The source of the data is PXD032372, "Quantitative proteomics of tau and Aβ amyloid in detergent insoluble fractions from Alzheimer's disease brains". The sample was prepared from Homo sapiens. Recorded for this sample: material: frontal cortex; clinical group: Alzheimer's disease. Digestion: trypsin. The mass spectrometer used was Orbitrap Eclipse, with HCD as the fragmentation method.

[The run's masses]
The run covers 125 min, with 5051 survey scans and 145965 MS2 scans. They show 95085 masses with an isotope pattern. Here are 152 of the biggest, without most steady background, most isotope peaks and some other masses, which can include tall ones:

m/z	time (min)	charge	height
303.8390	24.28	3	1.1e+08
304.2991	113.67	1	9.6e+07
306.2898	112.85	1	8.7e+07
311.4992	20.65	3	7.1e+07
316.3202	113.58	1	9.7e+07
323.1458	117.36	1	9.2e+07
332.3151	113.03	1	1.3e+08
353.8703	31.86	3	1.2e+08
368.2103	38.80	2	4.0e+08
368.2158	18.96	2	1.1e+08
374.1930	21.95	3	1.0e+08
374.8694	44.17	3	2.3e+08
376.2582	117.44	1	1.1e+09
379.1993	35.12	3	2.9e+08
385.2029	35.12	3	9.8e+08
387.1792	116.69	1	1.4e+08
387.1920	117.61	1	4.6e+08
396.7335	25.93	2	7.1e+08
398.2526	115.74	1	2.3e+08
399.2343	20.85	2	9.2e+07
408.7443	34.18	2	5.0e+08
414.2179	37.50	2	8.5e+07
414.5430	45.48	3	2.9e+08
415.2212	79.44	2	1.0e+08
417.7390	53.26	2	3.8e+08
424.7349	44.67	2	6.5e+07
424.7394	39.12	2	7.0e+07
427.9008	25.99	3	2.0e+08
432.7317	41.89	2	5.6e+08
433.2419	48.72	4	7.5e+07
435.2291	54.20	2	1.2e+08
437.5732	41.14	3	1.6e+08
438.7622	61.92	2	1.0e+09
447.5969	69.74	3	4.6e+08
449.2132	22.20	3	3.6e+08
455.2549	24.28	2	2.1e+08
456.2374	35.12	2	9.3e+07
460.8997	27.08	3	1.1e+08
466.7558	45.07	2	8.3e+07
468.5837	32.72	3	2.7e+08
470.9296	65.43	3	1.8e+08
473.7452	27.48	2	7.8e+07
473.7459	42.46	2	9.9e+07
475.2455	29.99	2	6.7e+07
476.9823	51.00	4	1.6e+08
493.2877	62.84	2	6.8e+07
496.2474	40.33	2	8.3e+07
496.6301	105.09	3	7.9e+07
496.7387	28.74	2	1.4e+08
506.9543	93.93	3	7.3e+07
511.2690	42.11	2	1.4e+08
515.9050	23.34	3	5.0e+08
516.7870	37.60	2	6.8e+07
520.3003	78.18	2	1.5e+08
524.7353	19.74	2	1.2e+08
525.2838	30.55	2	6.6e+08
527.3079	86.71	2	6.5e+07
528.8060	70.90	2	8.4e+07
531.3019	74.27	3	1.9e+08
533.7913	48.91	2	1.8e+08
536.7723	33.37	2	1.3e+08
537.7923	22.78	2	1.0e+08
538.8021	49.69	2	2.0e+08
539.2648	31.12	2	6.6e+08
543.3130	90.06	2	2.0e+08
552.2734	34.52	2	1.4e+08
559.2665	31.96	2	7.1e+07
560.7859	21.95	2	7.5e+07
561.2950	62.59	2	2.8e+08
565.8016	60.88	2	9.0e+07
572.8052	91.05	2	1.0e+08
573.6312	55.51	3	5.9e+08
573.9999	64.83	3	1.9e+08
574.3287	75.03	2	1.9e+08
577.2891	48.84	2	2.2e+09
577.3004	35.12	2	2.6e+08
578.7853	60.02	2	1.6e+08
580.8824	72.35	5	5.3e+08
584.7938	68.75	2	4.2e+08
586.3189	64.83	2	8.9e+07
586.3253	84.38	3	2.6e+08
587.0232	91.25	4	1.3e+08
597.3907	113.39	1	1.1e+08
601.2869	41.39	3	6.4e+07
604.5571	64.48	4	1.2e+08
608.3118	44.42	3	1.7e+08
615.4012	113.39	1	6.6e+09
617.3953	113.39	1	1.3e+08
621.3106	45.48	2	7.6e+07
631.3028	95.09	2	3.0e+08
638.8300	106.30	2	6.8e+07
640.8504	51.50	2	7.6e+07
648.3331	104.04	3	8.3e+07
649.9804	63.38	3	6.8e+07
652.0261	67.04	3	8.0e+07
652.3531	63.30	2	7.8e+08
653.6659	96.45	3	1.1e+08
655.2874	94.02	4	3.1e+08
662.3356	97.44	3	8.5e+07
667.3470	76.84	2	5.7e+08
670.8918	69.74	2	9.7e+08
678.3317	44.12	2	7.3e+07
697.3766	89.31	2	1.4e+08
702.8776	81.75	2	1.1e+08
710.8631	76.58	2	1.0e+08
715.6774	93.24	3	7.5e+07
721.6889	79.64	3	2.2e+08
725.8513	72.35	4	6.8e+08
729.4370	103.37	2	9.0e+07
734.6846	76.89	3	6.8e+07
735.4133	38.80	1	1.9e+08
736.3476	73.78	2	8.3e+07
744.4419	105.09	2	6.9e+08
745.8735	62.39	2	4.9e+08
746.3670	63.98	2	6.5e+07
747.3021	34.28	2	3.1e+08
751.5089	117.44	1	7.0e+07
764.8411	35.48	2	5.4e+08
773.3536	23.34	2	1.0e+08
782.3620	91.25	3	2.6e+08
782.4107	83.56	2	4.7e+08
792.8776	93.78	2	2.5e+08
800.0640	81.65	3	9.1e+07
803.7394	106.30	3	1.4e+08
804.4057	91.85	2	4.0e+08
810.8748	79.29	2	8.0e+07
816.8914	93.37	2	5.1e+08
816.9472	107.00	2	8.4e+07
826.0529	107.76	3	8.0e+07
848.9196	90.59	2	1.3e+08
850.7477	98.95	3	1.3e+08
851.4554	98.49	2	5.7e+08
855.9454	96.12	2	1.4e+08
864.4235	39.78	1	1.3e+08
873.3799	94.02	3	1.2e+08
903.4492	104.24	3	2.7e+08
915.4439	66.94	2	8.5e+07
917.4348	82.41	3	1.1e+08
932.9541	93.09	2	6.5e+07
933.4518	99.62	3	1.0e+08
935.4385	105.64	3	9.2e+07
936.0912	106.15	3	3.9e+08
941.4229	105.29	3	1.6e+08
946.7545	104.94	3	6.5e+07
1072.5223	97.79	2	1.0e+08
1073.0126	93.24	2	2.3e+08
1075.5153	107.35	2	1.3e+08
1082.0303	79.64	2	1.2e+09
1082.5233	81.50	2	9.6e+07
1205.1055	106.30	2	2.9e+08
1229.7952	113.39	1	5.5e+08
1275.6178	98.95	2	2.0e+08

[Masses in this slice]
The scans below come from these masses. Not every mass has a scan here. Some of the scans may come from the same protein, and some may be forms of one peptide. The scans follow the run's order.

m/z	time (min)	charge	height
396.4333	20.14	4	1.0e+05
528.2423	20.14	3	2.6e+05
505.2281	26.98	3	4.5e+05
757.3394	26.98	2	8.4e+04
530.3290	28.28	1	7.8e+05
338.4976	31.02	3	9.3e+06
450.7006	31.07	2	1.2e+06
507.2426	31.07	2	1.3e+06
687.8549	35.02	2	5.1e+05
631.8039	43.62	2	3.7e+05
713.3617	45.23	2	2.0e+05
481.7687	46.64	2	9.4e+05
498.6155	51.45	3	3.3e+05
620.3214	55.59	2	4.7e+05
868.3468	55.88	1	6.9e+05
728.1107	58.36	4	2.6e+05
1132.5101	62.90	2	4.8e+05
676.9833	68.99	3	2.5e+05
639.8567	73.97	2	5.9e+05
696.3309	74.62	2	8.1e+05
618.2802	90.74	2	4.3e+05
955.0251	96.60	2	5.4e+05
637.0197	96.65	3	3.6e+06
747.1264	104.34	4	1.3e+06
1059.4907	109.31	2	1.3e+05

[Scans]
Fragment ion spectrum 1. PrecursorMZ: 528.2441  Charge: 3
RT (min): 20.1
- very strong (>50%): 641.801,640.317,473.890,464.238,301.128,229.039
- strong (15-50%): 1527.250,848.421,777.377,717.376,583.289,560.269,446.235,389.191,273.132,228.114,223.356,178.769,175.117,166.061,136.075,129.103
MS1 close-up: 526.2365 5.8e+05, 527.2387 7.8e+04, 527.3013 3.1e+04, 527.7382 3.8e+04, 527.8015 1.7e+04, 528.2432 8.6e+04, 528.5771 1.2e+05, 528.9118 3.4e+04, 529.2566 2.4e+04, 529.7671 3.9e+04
Ranked matches:
* YHYEAAAHGHDGVR	0.99
From: Hyaluronan and proteoglycan link protein 4 (HAPLN4, Q86UW8)
Fragment ions: {"175.117": "y1", "446.235": "y4", "583.289": "y5", "640.317": "y6", "777.377": "y7", "389.191": "y7++", "848.421": "y8", "560.269": "y11++", "641.801": "y12++", "473.890": "y13+++", "301.128": "b2", "273.132": "a2", "136.075": "immonium Y"}

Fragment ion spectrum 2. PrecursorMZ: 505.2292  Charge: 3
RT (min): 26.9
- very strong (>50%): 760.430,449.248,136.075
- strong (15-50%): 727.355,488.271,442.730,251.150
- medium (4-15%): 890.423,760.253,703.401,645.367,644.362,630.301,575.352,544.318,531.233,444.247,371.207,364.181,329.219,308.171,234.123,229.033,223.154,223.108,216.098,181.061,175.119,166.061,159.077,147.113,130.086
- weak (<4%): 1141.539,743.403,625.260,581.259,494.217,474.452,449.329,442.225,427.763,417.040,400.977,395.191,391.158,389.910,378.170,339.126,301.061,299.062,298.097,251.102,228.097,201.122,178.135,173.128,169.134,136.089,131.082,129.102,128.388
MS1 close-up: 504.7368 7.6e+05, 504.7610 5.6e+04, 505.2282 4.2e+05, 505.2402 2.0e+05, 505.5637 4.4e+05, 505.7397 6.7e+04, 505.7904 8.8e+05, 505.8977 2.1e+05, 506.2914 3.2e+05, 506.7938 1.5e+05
Ranked matches:
* SQSASYYPVC[Carbamidomethyl]HSK	0.99
From: Protein TANC2 (TANC2, Q9HCD6)
Fragment ions: {"147.113": "y1", "371.207": "y3", "531.233": "y4", "630.301": "y5", "727.355": "y6", "364.181": "y6++", "890.423": "y7", "216.098": "b2", "129.102": "y1-H2O", "130.086": "y1-NH3", "494.217": "int PVC[Carbamidomethyl]H", "136.075": "immonium Y"}

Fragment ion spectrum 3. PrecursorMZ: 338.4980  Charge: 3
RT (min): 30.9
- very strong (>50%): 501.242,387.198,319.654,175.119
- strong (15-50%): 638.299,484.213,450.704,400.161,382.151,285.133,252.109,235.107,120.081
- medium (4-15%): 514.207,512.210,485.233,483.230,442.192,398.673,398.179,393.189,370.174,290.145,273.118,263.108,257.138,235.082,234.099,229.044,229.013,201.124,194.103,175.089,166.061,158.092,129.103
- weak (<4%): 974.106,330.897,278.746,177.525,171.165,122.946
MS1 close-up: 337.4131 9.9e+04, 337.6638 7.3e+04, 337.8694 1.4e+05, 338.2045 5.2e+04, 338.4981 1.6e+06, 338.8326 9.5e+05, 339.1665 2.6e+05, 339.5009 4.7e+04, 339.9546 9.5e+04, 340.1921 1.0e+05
Ranked matches:
* IDFHNPDR	0.99
From: Guanine nucleotide-binding protein G(z) subunit alpha (GNAZ, P19086)
Fragment ions: {"175.119": "y1", "290.145": "y2", "387.198": "y3", "194.103": "y3++", "501.242": "y4", "638.299": "y5", "319.654": "y5++", "393.189": "y6++", "450.704": "y7++", "158.092": "y1-NH3", "273.118": "y2-NH3", "370.174": "y3-NH3", "483.230": "y4-H2O", "484.213": "y4-NH3", "442.192": "y7-NH3++", "201.124": "a2", "252.109": "int HN", "257.138": "int FH-CO", "285.133": "int FH", "400.161": "int DFH", "514.207": "int DFHN", "120.081": "immonium F"}

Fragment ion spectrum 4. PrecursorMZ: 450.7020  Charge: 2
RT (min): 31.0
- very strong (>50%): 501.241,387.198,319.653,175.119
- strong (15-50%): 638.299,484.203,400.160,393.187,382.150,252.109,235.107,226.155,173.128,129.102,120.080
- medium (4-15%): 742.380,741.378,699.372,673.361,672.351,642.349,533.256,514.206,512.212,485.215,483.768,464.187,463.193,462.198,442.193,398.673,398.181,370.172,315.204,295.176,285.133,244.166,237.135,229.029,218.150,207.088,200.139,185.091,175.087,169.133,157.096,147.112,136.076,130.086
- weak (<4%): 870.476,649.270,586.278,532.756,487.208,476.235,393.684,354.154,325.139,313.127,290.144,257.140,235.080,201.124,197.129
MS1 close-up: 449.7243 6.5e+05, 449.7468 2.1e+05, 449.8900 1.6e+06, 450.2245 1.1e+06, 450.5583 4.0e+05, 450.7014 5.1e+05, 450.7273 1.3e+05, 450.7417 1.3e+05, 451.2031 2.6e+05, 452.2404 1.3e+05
Relative to scan 3, this peptide measures about 113.08 Da lighter. The peaks in common include that scan's y1, y2, y3, y4, y5, y5++ and y6++.
Ranked matches:
* DFHNPDR	0.99
From: Guanine nucleotide-binding protein G(z) subunit alpha (GNAZ, P19086)
Fragment ions: {"175.119": "y1", "290.144": "y2", "387.198": "y3", "501.241": "y4", "638.299": "y5", "319.653": "y5++", "393.187": "y6++", "400.160": "b3", "514.206": "b4", "370.172": "y3-NH3", "382.150": "b3-H2O", "235.107": "a2", "252.109": "int HN", "257.140": "int FH-CO", "285.133": "int FH", "464.187": "int HNPD", "120.080": "immonium F"}

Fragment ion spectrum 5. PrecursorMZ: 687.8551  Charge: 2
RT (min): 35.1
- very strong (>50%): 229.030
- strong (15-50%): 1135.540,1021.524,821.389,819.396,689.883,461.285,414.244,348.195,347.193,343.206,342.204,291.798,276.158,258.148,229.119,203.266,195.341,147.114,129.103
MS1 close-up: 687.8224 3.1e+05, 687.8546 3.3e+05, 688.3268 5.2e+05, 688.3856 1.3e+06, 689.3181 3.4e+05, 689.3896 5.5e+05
Ranked matches: no peptide assigned

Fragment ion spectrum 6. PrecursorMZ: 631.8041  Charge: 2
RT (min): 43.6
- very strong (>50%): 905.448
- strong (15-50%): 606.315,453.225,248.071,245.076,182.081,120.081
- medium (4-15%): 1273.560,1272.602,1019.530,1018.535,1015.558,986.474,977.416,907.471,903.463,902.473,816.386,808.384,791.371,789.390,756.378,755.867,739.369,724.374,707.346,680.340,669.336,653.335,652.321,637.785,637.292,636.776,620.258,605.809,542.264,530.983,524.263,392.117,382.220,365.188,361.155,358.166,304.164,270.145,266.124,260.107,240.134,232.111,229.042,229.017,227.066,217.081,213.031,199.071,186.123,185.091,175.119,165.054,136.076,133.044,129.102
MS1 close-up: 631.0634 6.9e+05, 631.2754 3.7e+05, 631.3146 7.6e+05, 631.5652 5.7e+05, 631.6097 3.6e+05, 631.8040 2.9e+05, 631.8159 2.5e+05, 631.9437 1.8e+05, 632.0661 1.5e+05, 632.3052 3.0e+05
Ranked matches:
* EDLPQRPSSAY	0.99
From: Protein TANC2 (TANC2, Q9HCD6)
Fragment ions: {"182.081": "y1", "680.340": "y6", "808.384": "y7", "905.448": "y8", "453.225": "y8++", "1018.535": "y9", "245.076": "b2", "358.166": "b3", "739.369": "b6", "791.371": "y7-NH3", "227.066": "b2-H2O", "217.081": "a2", "382.220": "int PQR", "653.335": "int PQRPSS", "136.076": "immonium Y", "1019.530": "y9 isotope"}

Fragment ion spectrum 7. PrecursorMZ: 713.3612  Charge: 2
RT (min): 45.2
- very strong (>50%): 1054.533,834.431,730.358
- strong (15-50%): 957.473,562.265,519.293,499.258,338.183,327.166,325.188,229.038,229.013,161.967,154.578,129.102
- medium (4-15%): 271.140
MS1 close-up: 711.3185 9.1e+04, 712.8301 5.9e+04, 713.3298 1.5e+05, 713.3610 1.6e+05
Ranked matches:
* GAAATPGGLPAPC[Carbamidomethyl]ASK	0.90
From: Copine-7 (CPNE7, Q9UBL6)
Fragment ions: {"562.265": "y5", "730.358": "y7", "957.473": "y10", "1054.533": "y11", "271.140": "b4", "129.102": "y1-H2O", "325.188": "int PGGL", "327.166": "int ATPG"}

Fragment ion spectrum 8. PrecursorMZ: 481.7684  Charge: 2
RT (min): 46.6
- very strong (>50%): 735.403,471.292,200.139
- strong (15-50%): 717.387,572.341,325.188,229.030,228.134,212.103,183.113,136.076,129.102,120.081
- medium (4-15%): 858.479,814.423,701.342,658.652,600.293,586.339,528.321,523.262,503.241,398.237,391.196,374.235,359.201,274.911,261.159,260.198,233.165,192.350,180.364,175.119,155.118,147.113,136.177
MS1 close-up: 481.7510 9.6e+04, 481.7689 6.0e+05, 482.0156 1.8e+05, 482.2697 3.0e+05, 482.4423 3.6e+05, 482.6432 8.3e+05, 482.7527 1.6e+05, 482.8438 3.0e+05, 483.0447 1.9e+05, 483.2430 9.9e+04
Ranked matches:
* NLYTPNIK	0.99
From: Protein TANC2 (TANC2, Q9HCD6)
Fragment ions: {"147.113": "y1", "260.198": "y2", "374.235": "y3", "471.292": "y4", "572.341": "y5", "735.403": "y6", "228.134": "b2", "391.196": "b3", "129.102": "y1-H2O", "717.387": "y6-H2O", "359.201": "y6-H2O++", "200.139": "a2", "212.103": "int PN", "325.188": "int PNI", "136.076": "immonium Y"}

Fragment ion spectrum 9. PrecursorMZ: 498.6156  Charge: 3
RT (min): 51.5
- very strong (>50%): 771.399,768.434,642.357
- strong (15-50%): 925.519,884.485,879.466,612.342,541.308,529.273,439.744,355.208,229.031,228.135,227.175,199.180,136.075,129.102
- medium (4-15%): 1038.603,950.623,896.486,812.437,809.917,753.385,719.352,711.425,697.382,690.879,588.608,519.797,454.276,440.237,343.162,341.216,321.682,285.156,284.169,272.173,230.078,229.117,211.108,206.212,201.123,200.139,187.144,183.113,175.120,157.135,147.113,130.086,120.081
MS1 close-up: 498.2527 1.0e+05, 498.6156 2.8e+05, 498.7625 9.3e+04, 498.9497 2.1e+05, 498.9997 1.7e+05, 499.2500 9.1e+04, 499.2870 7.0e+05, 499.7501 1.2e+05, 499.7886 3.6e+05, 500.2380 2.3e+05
Ranked matches:
* LDNILLDKDGHIK	0.99
From: Protein kinase C theta type (PRKCQ, Q04759)
Fragment ions: {"147.113": "y1", "454.276": "y4", "285.156": "y5++", "812.437": "y7", "1038.603": "y9", "519.797": "y9++", "690.879": "y12++", "229.117": "b2", "343.162": "b3", "925.519": "b8", "129.102": "y1-H2O", "130.086": "y1-NH3", "211.108": "b2-H2O", "201.123": "a2"}

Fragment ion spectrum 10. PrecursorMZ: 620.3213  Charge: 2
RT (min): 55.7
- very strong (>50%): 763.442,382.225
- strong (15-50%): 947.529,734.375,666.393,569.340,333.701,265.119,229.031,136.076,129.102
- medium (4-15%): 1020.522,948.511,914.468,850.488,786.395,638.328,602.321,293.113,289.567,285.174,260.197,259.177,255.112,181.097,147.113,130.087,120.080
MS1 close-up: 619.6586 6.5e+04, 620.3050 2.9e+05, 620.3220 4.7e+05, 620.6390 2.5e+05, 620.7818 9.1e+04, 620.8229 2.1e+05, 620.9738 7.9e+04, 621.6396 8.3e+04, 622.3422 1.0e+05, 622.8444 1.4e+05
Ranked matches:
* EYPSPPPSPLR	0.99
From: Protein TANC2 (TANC2, Q9HCD6)
Fragment ions: {"569.340": "y5", "285.174": "y5++", "666.393": "y6", "333.701": "y6++", "763.442": "y7", "382.225": "y7++", "947.529": "y9", "293.113": "b2", "265.119": "a2", "136.076": "immonium Y"}

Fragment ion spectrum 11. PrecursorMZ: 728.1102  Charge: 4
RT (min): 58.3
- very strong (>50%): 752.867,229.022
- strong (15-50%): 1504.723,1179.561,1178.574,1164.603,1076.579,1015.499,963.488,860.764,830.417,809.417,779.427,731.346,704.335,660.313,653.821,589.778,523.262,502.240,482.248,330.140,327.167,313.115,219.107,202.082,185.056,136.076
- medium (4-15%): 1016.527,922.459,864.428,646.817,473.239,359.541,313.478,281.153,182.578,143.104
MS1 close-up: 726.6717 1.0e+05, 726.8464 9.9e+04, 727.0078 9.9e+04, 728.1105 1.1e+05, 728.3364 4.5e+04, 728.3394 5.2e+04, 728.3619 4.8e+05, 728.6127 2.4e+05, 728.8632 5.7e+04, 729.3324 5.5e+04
Ranked matches:
* SNQPSPAVHSSTVIPTGAYGQVAHSMASK	0.90
From: Protein TANC2 (TANC2, Q9HCD6)
Fragment ions: {"523.262": "y5", "660.313": "y6", "731.346": "y7", "830.417": "y8", "1015.499": "y10", "1178.574": "y11", "589.778": "y11++", "653.821": "y13++", "704.335": "y14++", "1504.723": "y15", "752.867": "y15++", "502.240": "y15+++", "809.417": "y16++", "860.764": "y26+++", "202.082": "b2", "330.140": "b3", "646.817": "b13++", "185.056": "b2-NH3", "313.115": "b3-NH3", "327.167": "int PTGA", "136.076": "immonium Y"}

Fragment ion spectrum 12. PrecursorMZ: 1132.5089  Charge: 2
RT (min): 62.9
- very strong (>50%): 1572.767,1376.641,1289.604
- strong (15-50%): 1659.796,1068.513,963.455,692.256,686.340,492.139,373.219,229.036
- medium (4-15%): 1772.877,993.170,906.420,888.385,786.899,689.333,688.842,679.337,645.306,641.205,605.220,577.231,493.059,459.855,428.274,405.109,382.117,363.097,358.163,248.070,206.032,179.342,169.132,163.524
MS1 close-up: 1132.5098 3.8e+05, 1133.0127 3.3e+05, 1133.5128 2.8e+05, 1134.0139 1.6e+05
Ranked matches:
* SC[Carbamidomethyl]DELSPVSPTQGGYPSEPTR	0.99
From: Protein TANC2 (TANC2, Q9HCD6)
Fragment ions: {"373.219": "y3", "686.340": "y6", "906.420": "y8", "963.455": "y9", "1289.604": "y12", "645.306": "y12++", "1376.641": "y13", "1572.767": "y15", "786.899": "y15++", "1659.796": "y16", "1772.877": "y17", "248.070": "b2", "363.097": "b3", "492.139": "b4", "605.220": "b5", "692.256": "b6", "888.385": "b8", "577.231": "a5", "358.163": "int DEL", "405.109": "int C[Carbamidomethyl]DE"}

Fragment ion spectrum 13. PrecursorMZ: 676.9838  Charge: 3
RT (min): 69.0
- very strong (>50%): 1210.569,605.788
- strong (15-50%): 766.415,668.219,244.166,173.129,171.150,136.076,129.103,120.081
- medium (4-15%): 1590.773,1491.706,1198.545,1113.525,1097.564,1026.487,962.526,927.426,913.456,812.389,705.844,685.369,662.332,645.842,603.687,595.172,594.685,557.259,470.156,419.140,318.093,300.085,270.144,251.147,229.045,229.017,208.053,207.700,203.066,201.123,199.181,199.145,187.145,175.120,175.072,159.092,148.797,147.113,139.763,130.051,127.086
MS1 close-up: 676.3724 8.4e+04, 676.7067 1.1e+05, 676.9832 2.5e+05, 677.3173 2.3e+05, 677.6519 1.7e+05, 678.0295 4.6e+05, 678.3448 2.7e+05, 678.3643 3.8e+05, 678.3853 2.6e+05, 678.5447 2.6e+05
Ranked matches:
* DSDTSISIPSVDHEELER	0.99
From: Potassium voltage-gated channel subfamily KQT member 2 (KCNQ2, O43526)
Fragment ions: {"175.120": "y1", "812.389": "y6", "927.426": "y7", "1026.487": "y8", "1113.525": "y9", "557.259": "y9++", "1210.569": "y10", "605.788": "y10++", "662.332": "y11++", "705.844": "y12++", "203.066": "b2", "318.093": "b3", "419.140": "b4", "300.085": "b3-H2O", "175.072": "a2", "173.129": "int SI-CO", "201.123": "int SI"}

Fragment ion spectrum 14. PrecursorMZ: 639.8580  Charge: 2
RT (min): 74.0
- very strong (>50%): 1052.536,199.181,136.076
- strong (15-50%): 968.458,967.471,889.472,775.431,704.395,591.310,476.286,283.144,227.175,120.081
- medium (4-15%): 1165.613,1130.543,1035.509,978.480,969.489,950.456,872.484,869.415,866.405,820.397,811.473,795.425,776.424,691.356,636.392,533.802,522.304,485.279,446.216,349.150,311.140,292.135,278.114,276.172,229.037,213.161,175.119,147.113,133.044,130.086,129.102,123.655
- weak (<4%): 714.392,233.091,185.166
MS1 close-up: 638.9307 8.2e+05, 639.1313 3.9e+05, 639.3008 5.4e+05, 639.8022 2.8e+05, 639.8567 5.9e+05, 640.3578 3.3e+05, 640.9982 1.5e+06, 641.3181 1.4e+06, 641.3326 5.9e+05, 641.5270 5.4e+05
Ranked matches:
* IIYNAIDSLTR	0.99
From: Guanine nucleotide-binding protein G(z) subunit alpha (GNAZ, P19086)
Fragment ions: {"175.119": "y1", "476.286": "y4", "591.310": "y5", "704.395": "y6", "775.431": "y7", "889.472": "y8", "1052.536": "y9", "1165.613": "y10", "227.175": "b2", "1035.509": "y9-NH3", "199.181": "a2", "278.114": "int YN", "349.150": "int YNA", "136.076": "immonium Y"}

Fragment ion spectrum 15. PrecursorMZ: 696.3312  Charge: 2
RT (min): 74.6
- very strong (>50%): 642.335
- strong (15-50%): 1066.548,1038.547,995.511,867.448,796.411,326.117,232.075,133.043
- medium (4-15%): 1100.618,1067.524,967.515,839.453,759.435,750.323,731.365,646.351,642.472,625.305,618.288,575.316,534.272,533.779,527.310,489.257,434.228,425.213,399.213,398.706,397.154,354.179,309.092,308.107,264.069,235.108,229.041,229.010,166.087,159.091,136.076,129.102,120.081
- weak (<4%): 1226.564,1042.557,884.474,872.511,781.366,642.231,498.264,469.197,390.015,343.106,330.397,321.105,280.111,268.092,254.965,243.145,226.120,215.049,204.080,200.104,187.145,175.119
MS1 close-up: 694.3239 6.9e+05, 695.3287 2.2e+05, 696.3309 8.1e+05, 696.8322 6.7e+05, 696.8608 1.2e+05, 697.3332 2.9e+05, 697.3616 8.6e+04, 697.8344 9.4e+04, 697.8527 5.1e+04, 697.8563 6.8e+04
Ranked matches:
* RLWADPGAQAC[Carbamidomethyl]F	0.99
From: Guanine nucleotide-binding protein G(z) subunit alpha (GNAZ, P19086)
Fragment ions: {"166.087": "y1", "326.117": "y2", "397.154": "y3", "750.323": "y7", "527.310": "b4", "642.335": "b5", "796.411": "b7", "398.706": "b7++", "867.448": "b8", "434.228": "b8++", "995.511": "b9", "498.264": "b9++", "1066.548": "b10", "533.779": "b10++", "1226.564": "b11", "308.107": "y2-H2O", "625.305": "b5-NH3", "489.257": "b9-H2O++", "839.453": "a8", "967.515": "a9", "1038.547": "a10", "200.104": "int AQ", "204.080": "int AC[Carbamidomethyl]-CO", "226.120": "int PGA", "232.075": "int AC[Carbamidomethyl]", "354.179": "int PGAQ", "425.213": "int PGAQA", "120.081": "immonium F", "133.043": "immonium C(cam)", "159.091": "immonium W"}

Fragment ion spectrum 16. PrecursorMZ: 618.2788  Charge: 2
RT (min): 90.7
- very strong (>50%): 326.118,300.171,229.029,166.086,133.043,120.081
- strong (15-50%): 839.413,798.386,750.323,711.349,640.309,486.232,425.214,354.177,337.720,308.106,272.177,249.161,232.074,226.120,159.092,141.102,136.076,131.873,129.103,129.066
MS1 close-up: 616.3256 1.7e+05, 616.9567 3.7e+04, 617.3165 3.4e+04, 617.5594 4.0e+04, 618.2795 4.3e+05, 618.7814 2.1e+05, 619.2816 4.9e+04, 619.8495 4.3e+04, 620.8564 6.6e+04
Compared with scan 15, the neutral mass is about 156.10 Da lighter. Recurring here: that scan's y1, y2 and y7. Moved by the same mass: that scan's b5 to 486.232 (b4 here), b7 to 640.309 (b6 here), b8 to 711.349 (b7 here), b9 to 839.413 (b8 here).
Ranked matches:
* LWADPGAQAC[Carbamidomethyl]F	0.99
From: Guanine nucleotide-binding protein G(z) subunit alpha (GNAZ, P19086)
Fragment ions: {"166.086": "y1", "326.118": "y2", "750.323": "y7", "300.171": "b2", "486.232": "b4", "640.309": "b6", "711.349": "b7", "839.413": "b8", "308.106": "y2-H2O", "272.177": "a2", "129.066": "int GA", "226.120": "int PGA", "232.074": "int AC[Carbamidomethyl]", "354.177": "int PGAQ", "425.214": "int PGAQA", "120.081": "immonium F", "133.043": "immonium C(cam)", "159.092": "immonium W"}

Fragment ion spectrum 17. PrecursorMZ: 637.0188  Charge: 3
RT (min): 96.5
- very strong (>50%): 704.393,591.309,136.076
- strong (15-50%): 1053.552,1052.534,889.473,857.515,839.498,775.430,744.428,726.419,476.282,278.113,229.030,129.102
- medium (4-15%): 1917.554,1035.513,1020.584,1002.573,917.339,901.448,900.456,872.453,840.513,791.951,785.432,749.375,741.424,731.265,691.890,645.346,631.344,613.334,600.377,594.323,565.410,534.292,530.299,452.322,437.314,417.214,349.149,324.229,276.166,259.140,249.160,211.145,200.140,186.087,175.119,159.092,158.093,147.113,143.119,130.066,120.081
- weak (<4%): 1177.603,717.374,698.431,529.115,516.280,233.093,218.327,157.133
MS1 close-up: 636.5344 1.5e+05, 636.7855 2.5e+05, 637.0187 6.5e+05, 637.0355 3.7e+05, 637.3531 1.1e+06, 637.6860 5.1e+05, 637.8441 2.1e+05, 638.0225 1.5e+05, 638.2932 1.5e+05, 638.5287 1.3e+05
Against scan 14, this peptide measures about 630.33 Da heavier. The peaks in common include that scan's y1, y4, y5, y6, y7, y8 and y9. Moved by the same mass: scan 14's b2 to 857.515 (b7 here).
Ranked matches:
* EYKPLIIYNAIDSLTR	0.98
From: Guanine nucleotide-binding protein G(z) subunit alpha (GNAZ, P19086)
Fragment ions: {"175.119": "y1", "276.166": "y2", "476.282": "y4", "591.309": "y5", "704.393": "y6", "775.430": "y7", "889.473": "y8", "1052.534": "y9", "631.344": "b5", "744.428": "b6", "857.515": "b7", "1020.584": "b8", "158.093": "y1-NH3", "259.140": "y2-NH3", "872.453": "y8-NH3", "1035.513": "y9-NH3", "613.334": "b5-H2O", "726.419": "b6-H2O", "839.498": "b7-H2O", "1002.573": "b8-H2O", "594.323": "b10-H2O++", "186.087": "int NA", "211.145": "int PL", "278.113": "int YN", "324.229": "int PLI", "349.149": "int YNA", "437.314": "int PLII", "452.322": "int KPLI", "600.377": "int PLIIY", "136.076": "immonium Y"}

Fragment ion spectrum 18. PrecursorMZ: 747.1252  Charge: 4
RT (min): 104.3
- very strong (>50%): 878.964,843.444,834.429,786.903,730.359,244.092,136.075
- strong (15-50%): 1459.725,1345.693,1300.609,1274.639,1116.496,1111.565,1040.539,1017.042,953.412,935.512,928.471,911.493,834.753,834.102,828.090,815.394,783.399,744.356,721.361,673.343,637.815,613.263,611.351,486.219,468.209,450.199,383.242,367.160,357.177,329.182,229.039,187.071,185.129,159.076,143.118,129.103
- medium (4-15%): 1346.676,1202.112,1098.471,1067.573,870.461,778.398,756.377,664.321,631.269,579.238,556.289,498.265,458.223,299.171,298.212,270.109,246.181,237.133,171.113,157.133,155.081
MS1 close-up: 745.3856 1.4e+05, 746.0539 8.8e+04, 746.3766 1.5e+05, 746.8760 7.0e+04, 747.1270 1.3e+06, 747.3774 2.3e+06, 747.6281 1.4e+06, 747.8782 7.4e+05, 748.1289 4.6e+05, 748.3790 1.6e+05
Ranked matches:
* DAGIEPGPDTYLALLNAYAEKGDIDHVK	0.99
From: Leucine-rich PPR motif-containing protein, mitochondrial (LRPPRC, P42704)
Fragment ions: {"246.181": "y2", "383.242": "y3", "498.265": "y4", "611.351": "y5", "783.399": "y7", "911.493": "y8", "1040.539": "y9", "1111.565": "y10", "556.289": "y10++", "1274.639": "y11", "637.815": "y11++", "1345.693": "y12", "673.343": "y12++", "1459.725": "y13", "730.359": "y13++", "786.903": "y14++", "843.444": "y15++", "878.964": "y16++", "935.512": "y17++", "1017.042": "y18++", "1067.573": "y19++", "1202.112": "y22++", "834.102": "y23+++", "187.071": "b2", "244.092": "b3", "357.177": "b4", "486.219": "b5", "953.412": "b10", "1116.496": "b11", "1300.609": "b13", "129.103": "y1-H2O", "721.361": "y13-H2O++", "778.398": "y14-NH3++", "834.429": "y15-H2O++", "870.461": "y16-NH3++", "468.209": "b5-H2O", "1098.471": "b11-H2O", "159.076": "a2", "329.182": "a4", "458.223": "a5", "143.118": "int GI-CO", "155.081": "int PG", "157.133": "int LA-CO", "171.113": "int GI", "185.129": "int LA", "237.133": "int HV", "270.109": "int GPD", "298.212": "int LAL", "299.171": "int LNA", "367.160": "int PGPD", "631.269": "int PGPDTY", "136.075": "immonium Y"}

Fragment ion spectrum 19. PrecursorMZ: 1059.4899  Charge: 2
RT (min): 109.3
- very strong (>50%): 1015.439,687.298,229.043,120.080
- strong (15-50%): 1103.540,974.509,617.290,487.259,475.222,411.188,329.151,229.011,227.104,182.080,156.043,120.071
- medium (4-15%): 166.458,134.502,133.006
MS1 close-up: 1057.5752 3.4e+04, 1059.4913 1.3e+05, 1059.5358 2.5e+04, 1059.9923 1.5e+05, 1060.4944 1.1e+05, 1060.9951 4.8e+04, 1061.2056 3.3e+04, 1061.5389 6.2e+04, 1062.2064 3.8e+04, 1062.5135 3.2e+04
Ranked matches:
* YAGEPVPFIEPPESFEFY	0.90
From: Leucine-rich PPR motif-containing protein, mitochondrial (LRPPRC, P42704)
Fragment ions: {"182.080": "y1", "329.151": "y2", "1015.439": "y8", "617.290": "b6", "974.509": "b9", "1103.540": "b10", "227.104": "int EP", "411.188": "int PPES", "687.298": "int PPESFE", "120.080": "immonium F"}

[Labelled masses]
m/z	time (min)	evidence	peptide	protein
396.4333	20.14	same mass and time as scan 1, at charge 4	YHYEAAAHGHDGVR	HAPLN4
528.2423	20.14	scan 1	YHYEAAAHGHDGVR	HAPLN4
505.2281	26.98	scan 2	SQSASYYPVC[Carbamidomethyl]HSK	TANC2
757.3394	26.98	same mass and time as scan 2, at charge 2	SQSASYYPVC[Carbamidomethyl]HSK	TANC2
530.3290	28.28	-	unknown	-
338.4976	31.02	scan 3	IDFHNPDR	GNAZ
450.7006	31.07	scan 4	DFHNPDR	GNAZ
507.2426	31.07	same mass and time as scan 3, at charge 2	IDFHNPDR	GNAZ
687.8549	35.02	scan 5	unknown	-
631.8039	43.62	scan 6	EDLPQRPSSAY	TANC2
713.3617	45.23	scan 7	GAAATPGGLPAPC[Carbamidomethyl]ASK	CPNE7
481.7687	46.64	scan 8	NLYTPNIK	TANC2
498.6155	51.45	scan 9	LDNILLDKDGHIK	PRKCQ
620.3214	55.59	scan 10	EYPSPPPSPLR	TANC2
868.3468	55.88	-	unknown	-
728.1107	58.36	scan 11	SNQPSPAVHSSTVIPTGAYGQVAHSMASK	TANC2
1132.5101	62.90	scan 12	SC[Carbamidomethyl]DELSPVSPTQGGYPSEPTR	TANC2
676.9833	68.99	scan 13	DSDTSISIPSVDHEELER	KCNQ2
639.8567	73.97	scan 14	IIYNAIDSLTR	GNAZ
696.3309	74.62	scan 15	RLWADPGAQAC[Carbamidomethyl]F	GNAZ
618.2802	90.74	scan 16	LWADPGAQAC[Carbamidomethyl]F	GNAZ
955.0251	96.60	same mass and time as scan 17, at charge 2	EYKPLIIYNAIDSLTR	GNAZ
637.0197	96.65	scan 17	EYKPLIIYNAIDSLTR	GNAZ
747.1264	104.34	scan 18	DAGIEPGPDTYLALLNAYAEKGDIDHVK	LRPPRC
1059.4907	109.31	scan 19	YAGEPVPFIEPPESFEFY	LRPPRC

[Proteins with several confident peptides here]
- Scans 2, 6, 8, 10, 11 and 12: 6 peptides of Protein TANC2 (TANC2, Q9HCD6). These scans cover residues 857-864, 1527-1537, 1615-1643, 1695-1705, 1720-1732 and 1819-1839 of its 1990 residues.
- Scans 3, 4, 14, 15, 16 and 17: 6 peptides of Guanine nucleotide-binding protein G(z) subunit alpha (GNAZ, P19086). These scans cover residues 68-83, 93-100 and 130-141 of its 355 residues.
- Scans 18 and 19: 2 peptides of Leucine-rich PPR motif-containing protein, mitochondrial (LRPPRC, P42704). These scans cover residues 260-287 and 1365-1382 of its 1394 residues.